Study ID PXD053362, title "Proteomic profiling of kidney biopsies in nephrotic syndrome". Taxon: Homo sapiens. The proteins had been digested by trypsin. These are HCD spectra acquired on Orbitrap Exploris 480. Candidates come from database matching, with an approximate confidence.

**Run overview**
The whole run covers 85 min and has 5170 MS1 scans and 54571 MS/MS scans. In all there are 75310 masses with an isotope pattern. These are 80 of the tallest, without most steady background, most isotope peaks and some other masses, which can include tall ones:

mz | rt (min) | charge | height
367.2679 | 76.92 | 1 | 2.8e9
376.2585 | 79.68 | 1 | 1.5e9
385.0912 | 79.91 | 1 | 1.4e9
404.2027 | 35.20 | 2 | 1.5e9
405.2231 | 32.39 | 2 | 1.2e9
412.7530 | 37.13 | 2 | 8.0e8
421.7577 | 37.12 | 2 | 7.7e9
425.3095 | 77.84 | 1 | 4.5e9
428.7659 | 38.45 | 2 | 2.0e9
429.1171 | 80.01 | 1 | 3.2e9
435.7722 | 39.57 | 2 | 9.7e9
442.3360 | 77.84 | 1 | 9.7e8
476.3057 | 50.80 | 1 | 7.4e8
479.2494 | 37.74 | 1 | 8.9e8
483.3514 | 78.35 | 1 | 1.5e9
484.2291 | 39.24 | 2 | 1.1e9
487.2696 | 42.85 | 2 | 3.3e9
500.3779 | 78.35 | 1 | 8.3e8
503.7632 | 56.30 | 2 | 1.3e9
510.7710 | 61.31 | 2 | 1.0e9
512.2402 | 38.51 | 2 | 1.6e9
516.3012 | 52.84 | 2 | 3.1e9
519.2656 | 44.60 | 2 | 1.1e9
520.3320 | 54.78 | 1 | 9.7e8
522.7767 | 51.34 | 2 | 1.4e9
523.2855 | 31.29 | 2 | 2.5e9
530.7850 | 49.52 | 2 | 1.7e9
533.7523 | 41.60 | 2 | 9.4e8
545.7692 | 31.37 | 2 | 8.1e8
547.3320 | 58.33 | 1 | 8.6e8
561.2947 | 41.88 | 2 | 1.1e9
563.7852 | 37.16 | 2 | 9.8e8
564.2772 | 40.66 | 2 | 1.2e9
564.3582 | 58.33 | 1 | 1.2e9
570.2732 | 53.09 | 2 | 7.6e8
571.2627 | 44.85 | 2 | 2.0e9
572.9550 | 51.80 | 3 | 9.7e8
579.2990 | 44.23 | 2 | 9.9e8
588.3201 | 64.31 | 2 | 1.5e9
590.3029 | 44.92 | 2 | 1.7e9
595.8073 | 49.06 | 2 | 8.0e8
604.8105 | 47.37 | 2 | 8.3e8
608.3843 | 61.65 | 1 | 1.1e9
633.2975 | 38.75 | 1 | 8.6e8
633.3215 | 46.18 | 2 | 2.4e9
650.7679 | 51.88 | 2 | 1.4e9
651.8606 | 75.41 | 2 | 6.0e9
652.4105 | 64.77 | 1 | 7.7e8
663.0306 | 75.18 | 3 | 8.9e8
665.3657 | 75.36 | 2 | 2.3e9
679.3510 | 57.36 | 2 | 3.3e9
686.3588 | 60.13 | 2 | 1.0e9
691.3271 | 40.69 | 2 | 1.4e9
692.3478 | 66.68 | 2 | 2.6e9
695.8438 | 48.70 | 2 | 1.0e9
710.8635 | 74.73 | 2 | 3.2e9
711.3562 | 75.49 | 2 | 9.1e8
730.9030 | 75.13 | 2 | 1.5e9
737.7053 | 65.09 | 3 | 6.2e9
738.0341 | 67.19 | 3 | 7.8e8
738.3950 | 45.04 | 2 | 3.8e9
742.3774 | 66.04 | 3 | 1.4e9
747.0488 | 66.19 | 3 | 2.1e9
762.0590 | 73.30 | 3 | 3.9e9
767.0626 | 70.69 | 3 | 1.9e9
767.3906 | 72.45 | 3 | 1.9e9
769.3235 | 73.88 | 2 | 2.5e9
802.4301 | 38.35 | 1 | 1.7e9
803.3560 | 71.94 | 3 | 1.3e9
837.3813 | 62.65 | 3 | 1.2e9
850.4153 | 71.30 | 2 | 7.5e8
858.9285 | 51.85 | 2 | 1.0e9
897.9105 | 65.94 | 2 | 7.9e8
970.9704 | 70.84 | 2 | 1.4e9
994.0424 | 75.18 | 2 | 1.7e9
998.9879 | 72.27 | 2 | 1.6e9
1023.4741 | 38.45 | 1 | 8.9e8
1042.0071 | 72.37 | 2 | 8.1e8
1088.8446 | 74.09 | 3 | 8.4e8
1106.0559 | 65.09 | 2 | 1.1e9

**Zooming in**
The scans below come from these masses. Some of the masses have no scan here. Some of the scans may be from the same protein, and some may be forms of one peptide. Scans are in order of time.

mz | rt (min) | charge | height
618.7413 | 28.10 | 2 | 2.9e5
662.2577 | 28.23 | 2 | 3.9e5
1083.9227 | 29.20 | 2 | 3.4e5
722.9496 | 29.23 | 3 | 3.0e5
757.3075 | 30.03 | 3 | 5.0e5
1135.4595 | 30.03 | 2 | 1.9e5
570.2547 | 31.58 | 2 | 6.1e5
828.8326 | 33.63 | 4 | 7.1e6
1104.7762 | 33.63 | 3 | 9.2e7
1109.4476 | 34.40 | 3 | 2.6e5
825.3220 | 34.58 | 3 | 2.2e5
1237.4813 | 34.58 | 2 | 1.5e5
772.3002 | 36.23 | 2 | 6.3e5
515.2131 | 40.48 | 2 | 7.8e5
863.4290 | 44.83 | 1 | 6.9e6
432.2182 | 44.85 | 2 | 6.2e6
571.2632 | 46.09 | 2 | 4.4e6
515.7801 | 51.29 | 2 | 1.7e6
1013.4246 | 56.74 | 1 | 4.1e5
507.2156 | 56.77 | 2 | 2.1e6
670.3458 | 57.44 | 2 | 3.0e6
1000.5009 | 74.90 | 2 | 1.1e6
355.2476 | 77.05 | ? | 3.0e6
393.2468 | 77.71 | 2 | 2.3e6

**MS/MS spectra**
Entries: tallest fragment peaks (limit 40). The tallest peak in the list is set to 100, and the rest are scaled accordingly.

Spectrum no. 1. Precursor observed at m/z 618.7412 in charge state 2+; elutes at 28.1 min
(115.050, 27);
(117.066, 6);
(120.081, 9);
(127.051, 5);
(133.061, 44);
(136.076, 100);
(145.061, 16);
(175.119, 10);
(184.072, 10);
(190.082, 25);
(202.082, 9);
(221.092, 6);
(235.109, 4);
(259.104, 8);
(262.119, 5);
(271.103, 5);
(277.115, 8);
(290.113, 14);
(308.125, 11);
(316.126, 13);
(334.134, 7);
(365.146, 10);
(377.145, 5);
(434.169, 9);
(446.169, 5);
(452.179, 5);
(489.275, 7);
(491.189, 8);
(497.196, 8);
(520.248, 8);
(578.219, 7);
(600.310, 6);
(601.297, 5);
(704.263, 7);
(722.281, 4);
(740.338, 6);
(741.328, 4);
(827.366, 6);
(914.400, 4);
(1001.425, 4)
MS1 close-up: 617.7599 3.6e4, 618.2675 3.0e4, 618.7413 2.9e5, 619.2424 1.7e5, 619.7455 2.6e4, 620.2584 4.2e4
Ranked matches:
* GSYGSGGSSYGSGGG - almost certain
Identified fragments: 133.061 y2 +GG, 190.082 y3 +G, 277.115 y4 +S, 334.134 y5 +G, 497.196 y6 +Y, 145.061 b2 +GS, 308.125 b3 +Y, 365.146 b4 +G, 452.179 b5 +S, 115.050 y2-H2O, 259.104 y4-H2O, 316.126 y5-H2O, 127.051 b2-H2O, 290.113 b3-H2O, 434.169 b5-H2O, 491.189 b6-H2O, 722.281 b9-H2O, 117.066 a2, 184.072 int(GSG-H2O), 202.082 int(GSG), 221.092 int(YG), 136.076 immonium Y

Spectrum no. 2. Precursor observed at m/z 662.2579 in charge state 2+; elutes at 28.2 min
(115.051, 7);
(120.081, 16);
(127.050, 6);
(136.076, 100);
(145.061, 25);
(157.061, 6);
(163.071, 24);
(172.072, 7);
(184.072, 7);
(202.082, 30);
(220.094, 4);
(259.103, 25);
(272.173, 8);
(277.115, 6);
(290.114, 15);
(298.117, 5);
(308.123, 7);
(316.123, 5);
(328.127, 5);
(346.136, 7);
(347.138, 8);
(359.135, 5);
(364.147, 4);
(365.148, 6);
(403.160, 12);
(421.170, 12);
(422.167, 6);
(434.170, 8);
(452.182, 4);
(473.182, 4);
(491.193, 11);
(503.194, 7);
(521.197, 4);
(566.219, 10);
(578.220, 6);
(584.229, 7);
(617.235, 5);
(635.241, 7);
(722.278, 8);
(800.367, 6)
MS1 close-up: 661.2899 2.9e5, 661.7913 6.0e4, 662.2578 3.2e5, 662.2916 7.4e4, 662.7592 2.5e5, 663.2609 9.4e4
Relative to scan 1, the neutral mass is about 87.03 Da heavier. Shared peaks include that scan's b2, b3, b4 and b5. Shifted by that mass: scan 1's y2 to 220.094 (y3 here), y3 to 277.115 (y4 here), y4 to 364.147 (y5 here), y5 to 421.170 (y6 here), y6 to 584.229 (y7 here).
Ranked matches:
* GSYGSGGSSYGSGGGS - almost certain
Identified fragments: 163.071 y2 +GS, 220.094 y3 +G, 277.115 y4 +G, 364.147 y5 +S, 421.170 y6 +G, 584.229 y7 +Y, 145.061 b2 +GS, 308.123 b3 +Y, 365.148 b4 +G, 452.182 b5 +S, 566.219 b7 +GG, 202.082 y3-H2O, 259.103 y4-H2O, 346.136 y5-H2O, 403.160 y6-H2O, 127.050 b2-H2O, 290.114 b3-H2O, 347.138 b4-H2O, 434.170 b5-H2O, 491.193 b6-H2O, 635.241 b8-H2O, 722.278 b9-H2O, 115.051 int(GG), 172.072 int(GGG), 136.076 immonium Y

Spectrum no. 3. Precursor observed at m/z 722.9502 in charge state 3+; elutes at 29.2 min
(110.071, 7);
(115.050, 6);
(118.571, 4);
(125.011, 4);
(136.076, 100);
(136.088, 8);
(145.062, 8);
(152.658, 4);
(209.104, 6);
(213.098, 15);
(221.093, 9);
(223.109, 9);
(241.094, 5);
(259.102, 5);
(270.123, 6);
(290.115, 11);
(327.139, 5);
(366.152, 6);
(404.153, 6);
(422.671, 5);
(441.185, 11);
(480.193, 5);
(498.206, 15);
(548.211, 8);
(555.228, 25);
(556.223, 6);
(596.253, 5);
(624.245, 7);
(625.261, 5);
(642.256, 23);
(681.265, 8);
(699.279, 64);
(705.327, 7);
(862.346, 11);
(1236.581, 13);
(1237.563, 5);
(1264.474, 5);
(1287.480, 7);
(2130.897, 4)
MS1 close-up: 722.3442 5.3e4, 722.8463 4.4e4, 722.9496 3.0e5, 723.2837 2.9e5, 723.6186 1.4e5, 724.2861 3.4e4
Ranked matches:
* GSYGSGGSSYGSGGGSYGSGGGGGGHG - highly likely
Identified fragments: 213.098 y2 +HG, 270.123 y3 +G, 327.139 y4 +G, 441.185 y6 +GG, 221.093 y6++, 498.206 y7 +G, 555.228 y8 +G, 642.256 y9 +S, 699.279 y10 +G, 862.346 y11 +Y, 1264.474 y17, 145.062 b2 +GS, 624.245 y9-H2O, 681.265 y10-H2O, 422.671 y11-H2O++, 290.115 b3-H2O, 548.211 b7-H2O, 1287.480 b16-H2O, 115.050 int(GG), 259.102 int(GSGG), 110.071 immonium H, 136.076 immonium Y

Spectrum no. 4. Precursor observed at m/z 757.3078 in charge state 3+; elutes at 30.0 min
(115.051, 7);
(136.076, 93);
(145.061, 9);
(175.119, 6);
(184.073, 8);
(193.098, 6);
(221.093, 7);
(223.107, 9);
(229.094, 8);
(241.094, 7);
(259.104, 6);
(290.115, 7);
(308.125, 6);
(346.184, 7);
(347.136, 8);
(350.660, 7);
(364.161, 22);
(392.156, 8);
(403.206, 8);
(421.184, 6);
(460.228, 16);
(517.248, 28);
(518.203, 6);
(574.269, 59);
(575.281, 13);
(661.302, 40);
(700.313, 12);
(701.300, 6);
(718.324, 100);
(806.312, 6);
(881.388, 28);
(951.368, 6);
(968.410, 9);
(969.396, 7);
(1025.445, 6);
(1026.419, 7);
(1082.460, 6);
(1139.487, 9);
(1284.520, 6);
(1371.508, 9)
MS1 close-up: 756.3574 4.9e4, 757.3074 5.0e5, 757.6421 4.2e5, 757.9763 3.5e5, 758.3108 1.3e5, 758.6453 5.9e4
Ranked matches:
* GGGGYGSGGSSYGSGGGSYGSGGGGGGGR - almost certain
Identified fragments: 175.119 y1 +R, 346.184 y4 +GGG, 403.206 y5 +G, 460.228 y6 +G, 517.248 y7 +G, 574.269 y8 +G, 661.302 y9 +S, 718.324 y10 +G, 881.388 y11 +Y, 1025.445 y13 +GS, 1082.460 y14 +G, 1139.487 y15 +G, 115.051 b2 +GG, 229.094 b4 +GG, 392.156 b5 +Y, 700.313 y10-H2O, 701.300 y10-NH3, 350.660 y10-H2O++, 518.203 b7-H2O, 806.312 b11-H2O, 364.161 a5, 145.061 int(GS), 193.098 int(GY-CO), 221.093 int(GY), 259.104 int(GSGG), 290.115 int(YGS-H2O), 308.125 int(YGS), 136.076 immonium Y

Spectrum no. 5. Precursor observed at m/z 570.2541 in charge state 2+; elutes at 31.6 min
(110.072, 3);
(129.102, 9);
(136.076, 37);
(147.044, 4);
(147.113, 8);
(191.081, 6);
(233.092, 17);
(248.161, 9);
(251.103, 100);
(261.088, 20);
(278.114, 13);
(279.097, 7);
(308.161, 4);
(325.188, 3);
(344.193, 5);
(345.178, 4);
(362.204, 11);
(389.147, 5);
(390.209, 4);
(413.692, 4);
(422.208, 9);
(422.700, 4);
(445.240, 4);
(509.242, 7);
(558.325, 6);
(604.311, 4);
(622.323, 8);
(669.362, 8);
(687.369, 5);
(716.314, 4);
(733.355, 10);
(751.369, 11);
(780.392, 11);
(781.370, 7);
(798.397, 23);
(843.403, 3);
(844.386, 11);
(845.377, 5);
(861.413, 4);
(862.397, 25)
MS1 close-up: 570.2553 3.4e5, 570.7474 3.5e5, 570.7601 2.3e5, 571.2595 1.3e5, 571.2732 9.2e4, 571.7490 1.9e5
Ranked matches:
* D[Dehydrated]YQELM[Oxidation]NTK - more likely than not
Identified fragments: 147.113 y1 +K, 248.161 y2 +T, 362.204 y3 +N, 509.242 y4 +M[Oxidation], 622.323 y5 +L, 751.369 y6 +E, 261.088 b2 +D[Dehydrated]Y, 389.147 b3 +Q, 129.102 y1-H2O, 344.193 y3-H2O, 345.178 y3-NH3, 445.240 y4-CH4SO, 558.325 y5-CH4SO, 604.311 y5-H2O, 687.369 y6-CH4SO, 733.355 y6-H2O, 861.413 y7-H2O, 862.397 y7-NH3, 233.092 a2, 136.076 immonium Y

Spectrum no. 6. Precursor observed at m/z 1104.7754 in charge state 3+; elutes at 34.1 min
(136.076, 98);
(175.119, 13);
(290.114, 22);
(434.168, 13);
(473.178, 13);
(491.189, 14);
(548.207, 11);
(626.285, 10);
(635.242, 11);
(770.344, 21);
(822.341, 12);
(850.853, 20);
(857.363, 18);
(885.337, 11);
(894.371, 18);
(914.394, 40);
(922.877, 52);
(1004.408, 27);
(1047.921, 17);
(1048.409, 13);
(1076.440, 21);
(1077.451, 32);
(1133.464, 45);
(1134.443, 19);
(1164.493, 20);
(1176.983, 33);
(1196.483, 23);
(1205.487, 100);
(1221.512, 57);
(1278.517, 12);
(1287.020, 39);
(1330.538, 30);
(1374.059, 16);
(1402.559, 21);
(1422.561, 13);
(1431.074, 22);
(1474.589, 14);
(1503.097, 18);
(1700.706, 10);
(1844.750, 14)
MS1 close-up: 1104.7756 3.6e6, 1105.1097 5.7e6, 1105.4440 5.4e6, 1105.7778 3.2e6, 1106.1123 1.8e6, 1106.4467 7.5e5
Ranked matches:
* GSYGSGGSSYGSGGGSYGSGGGGGGHGSYGSGSSSGGYR - almost certain
Identified fragments: 175.119 y1 +R, 626.285 y6, 770.344 y8 +GS, 857.363 y9 +S, 914.394 y10 +G, 1077.451 y11 +Y, 1164.493 y12 +S, 1221.512 y13 +G, 822.341 y19++, 1700.706 y20 +G, 850.853 y20++, 894.371 y21++ +S, 1844.750 y22 +G, 922.877 y22++, 1004.408 y23++ +Y, 1047.921 y24++ +S, 1076.440 y25++ +G, 1133.464 y27++ +GG, 1176.983 y28++ +S, 1205.487 y29++ +G, 1287.020 y30++ +Y, 1330.538 y31++ +S, 1374.059 y32++ +S, 1402.559 y33++ +G, 1474.589 y35++ +SG, 1503.097 y36++ +G, 1196.483 y29-H2O++, 1278.517 y30-NH3++, 1422.561 y34-NH3++, 290.114 b3-H2O, 434.168 b5-H2O, 491.189 b6-H2O, 548.207 b7-H2O, 635.242 b8-H2O, 885.337 b10-H2O, 136.076 immonium Y

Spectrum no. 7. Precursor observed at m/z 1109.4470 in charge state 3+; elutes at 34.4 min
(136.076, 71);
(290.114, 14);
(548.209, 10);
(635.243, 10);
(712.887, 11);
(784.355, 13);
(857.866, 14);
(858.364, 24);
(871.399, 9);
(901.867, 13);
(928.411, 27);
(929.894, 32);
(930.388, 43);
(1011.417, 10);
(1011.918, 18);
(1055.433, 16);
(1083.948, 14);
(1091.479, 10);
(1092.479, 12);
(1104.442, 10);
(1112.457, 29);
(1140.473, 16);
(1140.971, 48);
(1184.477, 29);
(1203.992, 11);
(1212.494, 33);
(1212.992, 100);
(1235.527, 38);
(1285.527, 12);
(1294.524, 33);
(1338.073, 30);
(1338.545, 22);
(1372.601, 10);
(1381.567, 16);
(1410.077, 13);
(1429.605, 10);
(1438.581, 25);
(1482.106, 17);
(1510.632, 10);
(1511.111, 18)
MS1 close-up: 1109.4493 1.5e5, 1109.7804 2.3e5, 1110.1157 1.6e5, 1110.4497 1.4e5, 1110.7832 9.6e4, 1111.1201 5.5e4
Ranked matches:
* GSYGSGGSSYGSGGGSYGSGGGGGGHGSYGSGSSSGGYR[Methyl] - less likely
Identified fragments: 784.355 y8, 871.399 y9 +S, 928.411 y10 +G, 1091.479 y11 +Y, 1235.527 y13 +GS, 1372.601 y14 +H, 1429.605 y15 +G, 857.866 y20++, 929.894 y22++ +GS, 1011.417 y23++ +Y, 1140.473 y27++, 1212.494 y29++ +GS, 1104.442 b13, 1203.992 y29-NH3++, 1285.527 y30-NH3++, 290.114 b3-H2O, 548.209 b7-H2O, 635.243 b8-H2O, 136.076 immonium Y, 858.364 y20++ M+1, 930.388 y22++ M+1, 1011.918 y23++ M+1, 1092.479 y11 M+1

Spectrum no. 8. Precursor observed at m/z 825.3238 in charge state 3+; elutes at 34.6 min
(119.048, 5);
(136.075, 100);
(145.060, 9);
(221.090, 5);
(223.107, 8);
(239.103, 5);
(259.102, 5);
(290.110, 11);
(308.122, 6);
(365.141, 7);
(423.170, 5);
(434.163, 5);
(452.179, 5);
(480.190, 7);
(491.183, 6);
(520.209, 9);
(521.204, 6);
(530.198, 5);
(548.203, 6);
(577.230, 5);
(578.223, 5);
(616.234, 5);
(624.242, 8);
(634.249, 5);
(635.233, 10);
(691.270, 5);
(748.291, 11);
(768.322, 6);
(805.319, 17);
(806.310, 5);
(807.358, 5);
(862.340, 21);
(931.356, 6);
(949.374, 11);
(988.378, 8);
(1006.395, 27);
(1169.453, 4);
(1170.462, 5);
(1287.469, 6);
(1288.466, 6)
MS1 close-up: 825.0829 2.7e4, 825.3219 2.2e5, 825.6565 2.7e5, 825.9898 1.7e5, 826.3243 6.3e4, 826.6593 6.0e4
Against scan 3, this peptide measures about 307.12 Da heavier. Recurring here: scan 3's b2. Shifted by that mass: scan 3's y2 to 520.209 (y5 here), y3 to 577.230 (y6 here), y4 to 634.249 (y7 here), y6 to 748.291 (y9 here), y7 to 805.319 (y10 here).
Ranked matches:
* GSYGSGGSSYGSGGGSYGSGGGGGGHGSYG - almost certain
Identified fragments: 239.103 y2 +YG, 520.209 y5 +HGS, 577.230 y6 +G, 634.249 y7 +G, 691.270 y8 +G, 748.291 y9 +G, 805.319 y10 +G, 862.340 y11 +G, 949.374 y12 +S, 1006.395 y13 +G, 1169.453 y14 +Y, 806.310 y29+++, 145.060 b2 +GS, 308.122 b3 +Y, 365.141 b4 +G, 452.179 b5 +S, 221.090 y2-H2O, 616.234 y7-H2O, 931.356 y12-H2O, 988.378 y13-H2O, 290.110 b3-H2O, 434.163 b5-H2O, 491.183 b6-H2O, 548.203 b7-H2O, 635.233 b8-H2O, 1287.469 b16-H2O, 259.102 int(GSGG), 136.075 immonium Y, 1170.462 y14 M+1, 1288.466 b16-H2O M+1

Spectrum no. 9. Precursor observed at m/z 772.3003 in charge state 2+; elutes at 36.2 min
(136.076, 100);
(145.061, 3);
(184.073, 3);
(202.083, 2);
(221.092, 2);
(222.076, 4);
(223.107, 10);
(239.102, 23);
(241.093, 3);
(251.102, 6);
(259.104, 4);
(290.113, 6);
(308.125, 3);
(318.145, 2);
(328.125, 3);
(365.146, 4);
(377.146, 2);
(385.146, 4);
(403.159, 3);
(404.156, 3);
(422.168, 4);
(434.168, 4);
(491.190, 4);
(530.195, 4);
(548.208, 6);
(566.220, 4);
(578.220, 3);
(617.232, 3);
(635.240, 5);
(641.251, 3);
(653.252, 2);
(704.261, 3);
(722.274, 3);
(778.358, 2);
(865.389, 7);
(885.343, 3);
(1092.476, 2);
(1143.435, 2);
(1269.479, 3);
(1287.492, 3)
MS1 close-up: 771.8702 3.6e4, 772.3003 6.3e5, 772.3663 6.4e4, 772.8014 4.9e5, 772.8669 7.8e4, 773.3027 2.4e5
Against scan 2, the neutral mass is about 220.08 Da heavier. Recurring here: scan 2's b2, b3, b4 and b7. Shifted by that mass: scan 2's y6 to 641.251 (y8 here).
Ranked matches:
* GSYGSGGSSYGSGGGSYG - highly likely
Identified fragments: 239.102 y2 +YG, 641.251 y8, 145.061 b2 +GS, 308.125 b3 +Y, 365.146 b4 +G, 566.220 b7 +SGG, 653.252 b8 +S, 221.092 y2-H2O, 422.168 y5-H2O, 290.113 b3-H2O, 434.168 b5-H2O, 491.190 b6-H2O, 548.208 b7-H2O, 635.240 b8-H2O, 722.274 b9-H2O, 885.343 b10-H2O, 1143.435 b14-H2O, 1287.492 b16-H2O, 184.073 int(GSG-H2O), 202.083 int(GSG), 223.107 int(SY-CO), 251.102 int(SY), 259.104 int(GSGG), 136.076 immonium Y

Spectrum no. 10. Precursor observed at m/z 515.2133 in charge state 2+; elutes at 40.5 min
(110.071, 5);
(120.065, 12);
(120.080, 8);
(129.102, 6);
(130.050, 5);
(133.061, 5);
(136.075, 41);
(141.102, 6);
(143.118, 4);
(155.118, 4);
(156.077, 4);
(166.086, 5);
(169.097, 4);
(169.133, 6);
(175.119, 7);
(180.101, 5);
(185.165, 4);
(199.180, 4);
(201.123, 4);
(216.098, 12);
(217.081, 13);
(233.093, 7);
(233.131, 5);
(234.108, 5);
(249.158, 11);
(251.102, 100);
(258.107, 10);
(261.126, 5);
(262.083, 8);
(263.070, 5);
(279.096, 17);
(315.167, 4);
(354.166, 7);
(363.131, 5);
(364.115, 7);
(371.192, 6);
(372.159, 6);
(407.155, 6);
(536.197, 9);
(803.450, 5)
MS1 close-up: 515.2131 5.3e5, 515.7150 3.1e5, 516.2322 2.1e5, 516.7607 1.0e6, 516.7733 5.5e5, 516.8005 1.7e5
Ranked matches:
* DYQELM[Oxidation]NT - almost certain
Identified fragments: 120.065 y1 +T, 234.108 y2 +N, 279.096 b2 +DY, 407.155 b3 +Q, 536.197 b4 +E, 216.098 y2-H2O, 217.081 y2-NH3, 363.131 y3-H2O, 364.115 y3-NH3, 251.102 a2, 233.131 int(LM[Oxidation]-CO), 258.107 int(QE), 261.126 int(LM[Oxidation]), 262.083 int(M[Oxidation]N), 371.192 int(QEL), 136.075 immonium Y

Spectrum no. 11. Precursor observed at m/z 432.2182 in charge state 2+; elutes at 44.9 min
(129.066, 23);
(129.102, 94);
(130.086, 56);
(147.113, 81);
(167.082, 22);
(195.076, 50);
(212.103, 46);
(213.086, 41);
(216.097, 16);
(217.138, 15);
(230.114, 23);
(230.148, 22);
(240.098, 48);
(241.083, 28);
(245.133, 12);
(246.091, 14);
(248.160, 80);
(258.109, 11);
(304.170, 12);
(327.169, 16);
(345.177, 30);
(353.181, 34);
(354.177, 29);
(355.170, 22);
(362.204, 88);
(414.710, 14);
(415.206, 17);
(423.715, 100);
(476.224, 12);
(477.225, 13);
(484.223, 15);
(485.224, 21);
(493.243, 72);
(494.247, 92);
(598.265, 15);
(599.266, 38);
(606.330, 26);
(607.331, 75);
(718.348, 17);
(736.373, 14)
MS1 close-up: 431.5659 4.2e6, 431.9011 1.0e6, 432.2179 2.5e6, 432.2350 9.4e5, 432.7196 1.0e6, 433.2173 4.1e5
Ranked matches:
* QELMNTK - almost certain
Identified fragments: 147.113 y1 +K, 248.160 y2 +T, 362.204 y3 +N, 493.243 y4 +M, 606.330 y5 +L, 258.109 b2 +QE, 129.102 y1-H2O, 130.086 y1-NH3, 230.148 y2-H2O, 345.177 y3-NH3, 718.348 y6-NH3, 240.098 b2-H2O, 241.083 b2-NH3, 353.181 b3-H2O, 484.223 b4-H2O, 598.265 b5-H2O, 230.114 a2, 216.097 int(NT), 217.138 int(LM-CO), 245.133 int(LM), 246.091 int(MN)

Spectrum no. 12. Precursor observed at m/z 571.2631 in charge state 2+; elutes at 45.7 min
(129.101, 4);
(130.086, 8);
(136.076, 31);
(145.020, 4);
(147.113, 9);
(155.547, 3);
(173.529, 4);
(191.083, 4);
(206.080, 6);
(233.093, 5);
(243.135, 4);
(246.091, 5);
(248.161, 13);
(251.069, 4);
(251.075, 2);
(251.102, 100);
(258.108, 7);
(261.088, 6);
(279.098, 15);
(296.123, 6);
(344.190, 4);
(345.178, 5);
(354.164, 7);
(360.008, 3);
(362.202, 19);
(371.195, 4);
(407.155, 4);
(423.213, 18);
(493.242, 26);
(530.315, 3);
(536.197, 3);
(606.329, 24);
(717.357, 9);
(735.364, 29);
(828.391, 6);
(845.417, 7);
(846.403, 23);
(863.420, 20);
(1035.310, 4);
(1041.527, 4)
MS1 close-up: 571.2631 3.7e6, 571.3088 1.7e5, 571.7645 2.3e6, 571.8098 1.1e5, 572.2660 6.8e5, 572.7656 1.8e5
Compared with scan 11, this peptide measures about 278.09 Da heavier. Shared peaks include scan 11's y1, y2, y3, y4 and y5. Moved by the same mass: scan 11's b2 to 536.197 (b4 here).
Ranked matches:
* DYQELMNTK - almost certain
Identified fragments: 147.113 y1 +K, 248.161 y2 +T, 362.202 y3 +N, 493.242 y4 +M, 606.329 y5 +L, 735.364 y6 +E, 863.420 y7 +Q, 279.098 b2 +DY, 407.155 b3 +Q, 536.197 b4 +E, 129.101 y1-H2O, 130.086 y1-NH3, 344.190 y3-H2O, 345.178 y3-NH3, 717.357 y6-H2O, 845.417 y7-H2O, 846.403 y7-NH3, 423.213 y7-H2O++, 261.088 b2-H2O, 251.102 a2, 243.135 int(EL), 246.091 int(MN), 258.108 int(QE), 136.076 immonium Y

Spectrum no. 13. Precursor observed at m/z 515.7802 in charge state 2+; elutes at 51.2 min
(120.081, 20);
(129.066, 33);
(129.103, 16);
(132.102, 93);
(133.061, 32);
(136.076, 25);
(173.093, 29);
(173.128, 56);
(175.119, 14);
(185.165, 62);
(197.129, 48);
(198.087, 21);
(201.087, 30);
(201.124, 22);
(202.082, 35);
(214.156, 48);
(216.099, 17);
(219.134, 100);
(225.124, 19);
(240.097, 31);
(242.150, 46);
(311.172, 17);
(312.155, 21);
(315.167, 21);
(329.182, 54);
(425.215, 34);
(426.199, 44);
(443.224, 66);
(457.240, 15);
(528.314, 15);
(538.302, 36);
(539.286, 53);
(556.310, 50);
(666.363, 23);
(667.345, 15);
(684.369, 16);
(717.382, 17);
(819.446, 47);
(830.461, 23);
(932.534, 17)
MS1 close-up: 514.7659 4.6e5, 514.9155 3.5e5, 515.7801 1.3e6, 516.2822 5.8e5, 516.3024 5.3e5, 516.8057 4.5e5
Ranked matches:
* QISNLQQSI - almost certain
Identified fragments: 132.102 y1 +I, 219.134 y2 +S, 242.150 b2 +QI, 329.182 b3 +S, 443.224 b4 +N, 556.310 b5 +L, 684.369 b6 +Q, 201.124 y2-H2O, 457.240 y4-H2O, 225.124 b2-NH3, 311.172 b3-H2O, 312.155 b3-NH3, 425.215 b4-H2O, 426.199 b4-NH3, 538.302 b5-H2O, 539.286 b5-NH3, 666.363 b6-H2O, 667.345 b6-NH3, 214.156 a2, 528.314 a5, 198.087 int(QS-H2O), 202.082 int(SN), 216.099 int(QS), 315.167 int(ISN)

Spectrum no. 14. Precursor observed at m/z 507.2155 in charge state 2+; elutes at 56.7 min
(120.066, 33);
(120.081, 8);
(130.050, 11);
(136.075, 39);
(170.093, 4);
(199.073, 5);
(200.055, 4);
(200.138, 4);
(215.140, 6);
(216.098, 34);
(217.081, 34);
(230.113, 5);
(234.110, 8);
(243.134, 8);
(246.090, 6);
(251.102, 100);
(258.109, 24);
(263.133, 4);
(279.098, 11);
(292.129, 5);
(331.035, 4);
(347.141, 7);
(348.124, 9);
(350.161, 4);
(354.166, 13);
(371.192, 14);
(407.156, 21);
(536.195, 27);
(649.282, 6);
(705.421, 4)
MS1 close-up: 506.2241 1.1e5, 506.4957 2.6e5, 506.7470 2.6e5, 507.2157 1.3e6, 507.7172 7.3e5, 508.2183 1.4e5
Against scan 10, this peptide measures about 16.00 Da lighter. The peaks in common include that scan's b2, b3, b4, y1 and y2.
Ranked matches:
* DYQELMNT - almost certain
Identified fragments: 120.066 y1 +T, 234.110 y2 +N, 279.098 b2 +DY, 407.156 b3 +Q, 536.195 b4 +E, 649.282 b5 +L, 216.098 y2-H2O, 217.081 y2-NH3, 347.141 y3-H2O, 348.124 y3-NH3, 251.102 a2, 215.140 int(EL-CO), 230.113 int(QE-CO), 243.134 int(EL), 246.090 int(MN), 258.109 int(QE), 292.129 int(YQ), 371.192 int(QEL), 136.075 immonium Y

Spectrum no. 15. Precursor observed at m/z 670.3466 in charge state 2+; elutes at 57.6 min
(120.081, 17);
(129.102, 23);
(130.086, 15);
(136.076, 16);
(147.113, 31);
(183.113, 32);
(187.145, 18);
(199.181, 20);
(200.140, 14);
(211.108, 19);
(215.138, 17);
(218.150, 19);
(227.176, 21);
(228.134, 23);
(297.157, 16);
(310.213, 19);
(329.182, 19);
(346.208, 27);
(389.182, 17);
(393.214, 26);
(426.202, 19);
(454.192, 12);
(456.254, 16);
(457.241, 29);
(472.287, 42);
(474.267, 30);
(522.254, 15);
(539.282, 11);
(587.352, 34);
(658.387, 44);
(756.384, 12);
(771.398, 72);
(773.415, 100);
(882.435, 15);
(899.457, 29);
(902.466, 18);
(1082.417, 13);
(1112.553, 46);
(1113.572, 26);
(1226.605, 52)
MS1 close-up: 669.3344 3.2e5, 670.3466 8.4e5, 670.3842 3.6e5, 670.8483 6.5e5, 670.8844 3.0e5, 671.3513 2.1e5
Ranked matches:
* LND[Dehydrated]LEDALQQAK - highly likely
Identified fragments: 147.113 y1 +K, 218.150 y2 +A, 346.208 y3 +Q, 474.267 y4 +Q, 587.352 y5 +L, 658.387 y6 +A, 773.415 y7 +D, 1112.553 y10 +D[Dehydrated]LE, 1226.605 y11 +N, 228.134 b2 +LN, 129.102 y1-H2O, 130.086 y1-NH3, 329.182 y3-NH3, 456.254 y4-H2O, 457.241 y4-NH3, 756.384 y7-NH3, 211.108 b2-NH3, 200.140 a2, 297.157 a3, 454.192 int(ND[Dehydrated]LE)

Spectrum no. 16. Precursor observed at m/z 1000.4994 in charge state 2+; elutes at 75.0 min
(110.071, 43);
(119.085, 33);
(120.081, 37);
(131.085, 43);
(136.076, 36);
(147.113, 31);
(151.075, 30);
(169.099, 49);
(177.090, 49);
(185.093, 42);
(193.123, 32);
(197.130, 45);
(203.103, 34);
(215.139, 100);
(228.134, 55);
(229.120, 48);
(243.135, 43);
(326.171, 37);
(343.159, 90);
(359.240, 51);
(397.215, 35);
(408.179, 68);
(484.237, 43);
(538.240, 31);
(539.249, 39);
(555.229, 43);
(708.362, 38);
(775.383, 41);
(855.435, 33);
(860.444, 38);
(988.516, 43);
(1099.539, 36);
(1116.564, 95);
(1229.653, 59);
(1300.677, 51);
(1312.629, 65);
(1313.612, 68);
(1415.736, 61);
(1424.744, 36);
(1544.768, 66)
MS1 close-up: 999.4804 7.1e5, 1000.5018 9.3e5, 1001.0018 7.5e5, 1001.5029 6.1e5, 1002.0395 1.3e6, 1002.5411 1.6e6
Ranked matches:
* LNDLEDALQQAK[Carboxymethyl]EDLAR - more likely than not
Identified fragments: 359.240 y3 +LAR, 860.444 y7, 988.516 y8 +Q, 1116.564 y9 +Q, 1229.653 y10 +L, 1300.677 y11 +A, 1415.736 y12 +D, 708.362 y12++, 1544.768 y13 +E, 228.134 b2 +LN, 343.159 b3 +D, 1099.539 y9-NH3

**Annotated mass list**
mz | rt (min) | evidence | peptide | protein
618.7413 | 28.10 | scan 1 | GSYGSGGSSYGSGGG | KRT1 (or a close relative), a contaminant
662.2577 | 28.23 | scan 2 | GSYGSGGSSYGSGGGS | KRT1 (or a close relative), a contaminant
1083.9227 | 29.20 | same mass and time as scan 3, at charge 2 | GSYGSGGSSYGSGGGSYGSGGGGGGHG | KRT1 (or a close relative), a contaminant
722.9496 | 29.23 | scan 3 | GSYGSGGSSYGSGGGSYGSGGGGGGHG | KRT1 (or a close relative), a contaminant
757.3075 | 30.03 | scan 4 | GGGGYGSGGSSYGSGGGSYGSGGGGGGGR | KRT1 (or a close relative), a contaminant
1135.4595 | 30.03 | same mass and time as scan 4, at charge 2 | GGGGYGSGGSSYGSGGGSYGSGGGGGGGR | KRT1 (or a close relative), a contaminant
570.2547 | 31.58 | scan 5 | D[Dehydrated]YQELM[Oxidation]NTK (uncertain) | KRT1 (or a close relative), a contaminant, if the peptide is right
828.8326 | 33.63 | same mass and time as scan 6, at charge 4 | GSYGSGGSSYGSGGGSYGSGGGGGGHGSYGSGSSSGGYR | KRT1 (or a close relative), a contaminant
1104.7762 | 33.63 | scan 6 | GSYGSGGSSYGSGGGSYGSGGGGGGHGSYGSGSSSGGYR | KRT1 (or a close relative), a contaminant
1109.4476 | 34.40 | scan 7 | GSYGSGGSSYGSGGGSYGSGGGGGGHGSYGSGSSSGGYR[Methyl] (only a guess) | KRT1 (or a close relative), a contaminant, if the peptide is right
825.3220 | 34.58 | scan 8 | GSYGSGGSSYGSGGGSYGSGGGGGGHGSYG | KRT1 (or a close relative), a contaminant
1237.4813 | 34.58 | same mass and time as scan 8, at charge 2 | GSYGSGGSSYGSGGGSYGSGGGGGGHGSYG | KRT1 (or a close relative), a contaminant
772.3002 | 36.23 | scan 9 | GSYGSGGSSYGSGGGSYG | KRT1 (or a close relative), a contaminant
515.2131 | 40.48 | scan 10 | DYQELM[Oxidation]NT | KRT1 (or a close relative), a contaminant
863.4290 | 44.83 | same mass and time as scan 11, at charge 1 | QELMNTK | KRT1 (or a close relative), a contaminant
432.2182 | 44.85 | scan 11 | QELMNTK | KRT1 (or a close relative), a contaminant
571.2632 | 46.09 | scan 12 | DYQELMNTK | KRT1 (or a close relative), a contaminant
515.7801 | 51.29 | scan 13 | QISNLQQSI | KRT1 (or a close relative), a contaminant
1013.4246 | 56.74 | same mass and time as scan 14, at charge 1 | DYQELMNT | KRT1 (or a close relative), a contaminant
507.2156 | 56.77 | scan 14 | DYQELMNT | KRT1 (or a close relative), a contaminant
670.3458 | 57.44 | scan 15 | LND[Dehydrated]LEDALQQAK | KRT1 (or a close relative), a contaminant
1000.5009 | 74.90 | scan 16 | LNDLEDALQQAK[Carboxymethyl]EDLAR (uncertain) | KRT1 (or a close relative), a contaminant, if the peptide is right
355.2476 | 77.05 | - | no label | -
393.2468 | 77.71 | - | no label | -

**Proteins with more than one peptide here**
- Scans 1, 2, 3, 4, 6, 8, 9, 10, 11, 12, 13, 14 and 15: 12 peptides of Keratin, type II cytoskeletal 1 (KRT1, P04264), a common contaminant. These scans cover residues 418-426, 444-455, 464-472 and 521-588 of its 644 residues. 1 of the peptides could also come from a close relative. Scans 5, 7 and 16 may belong here too.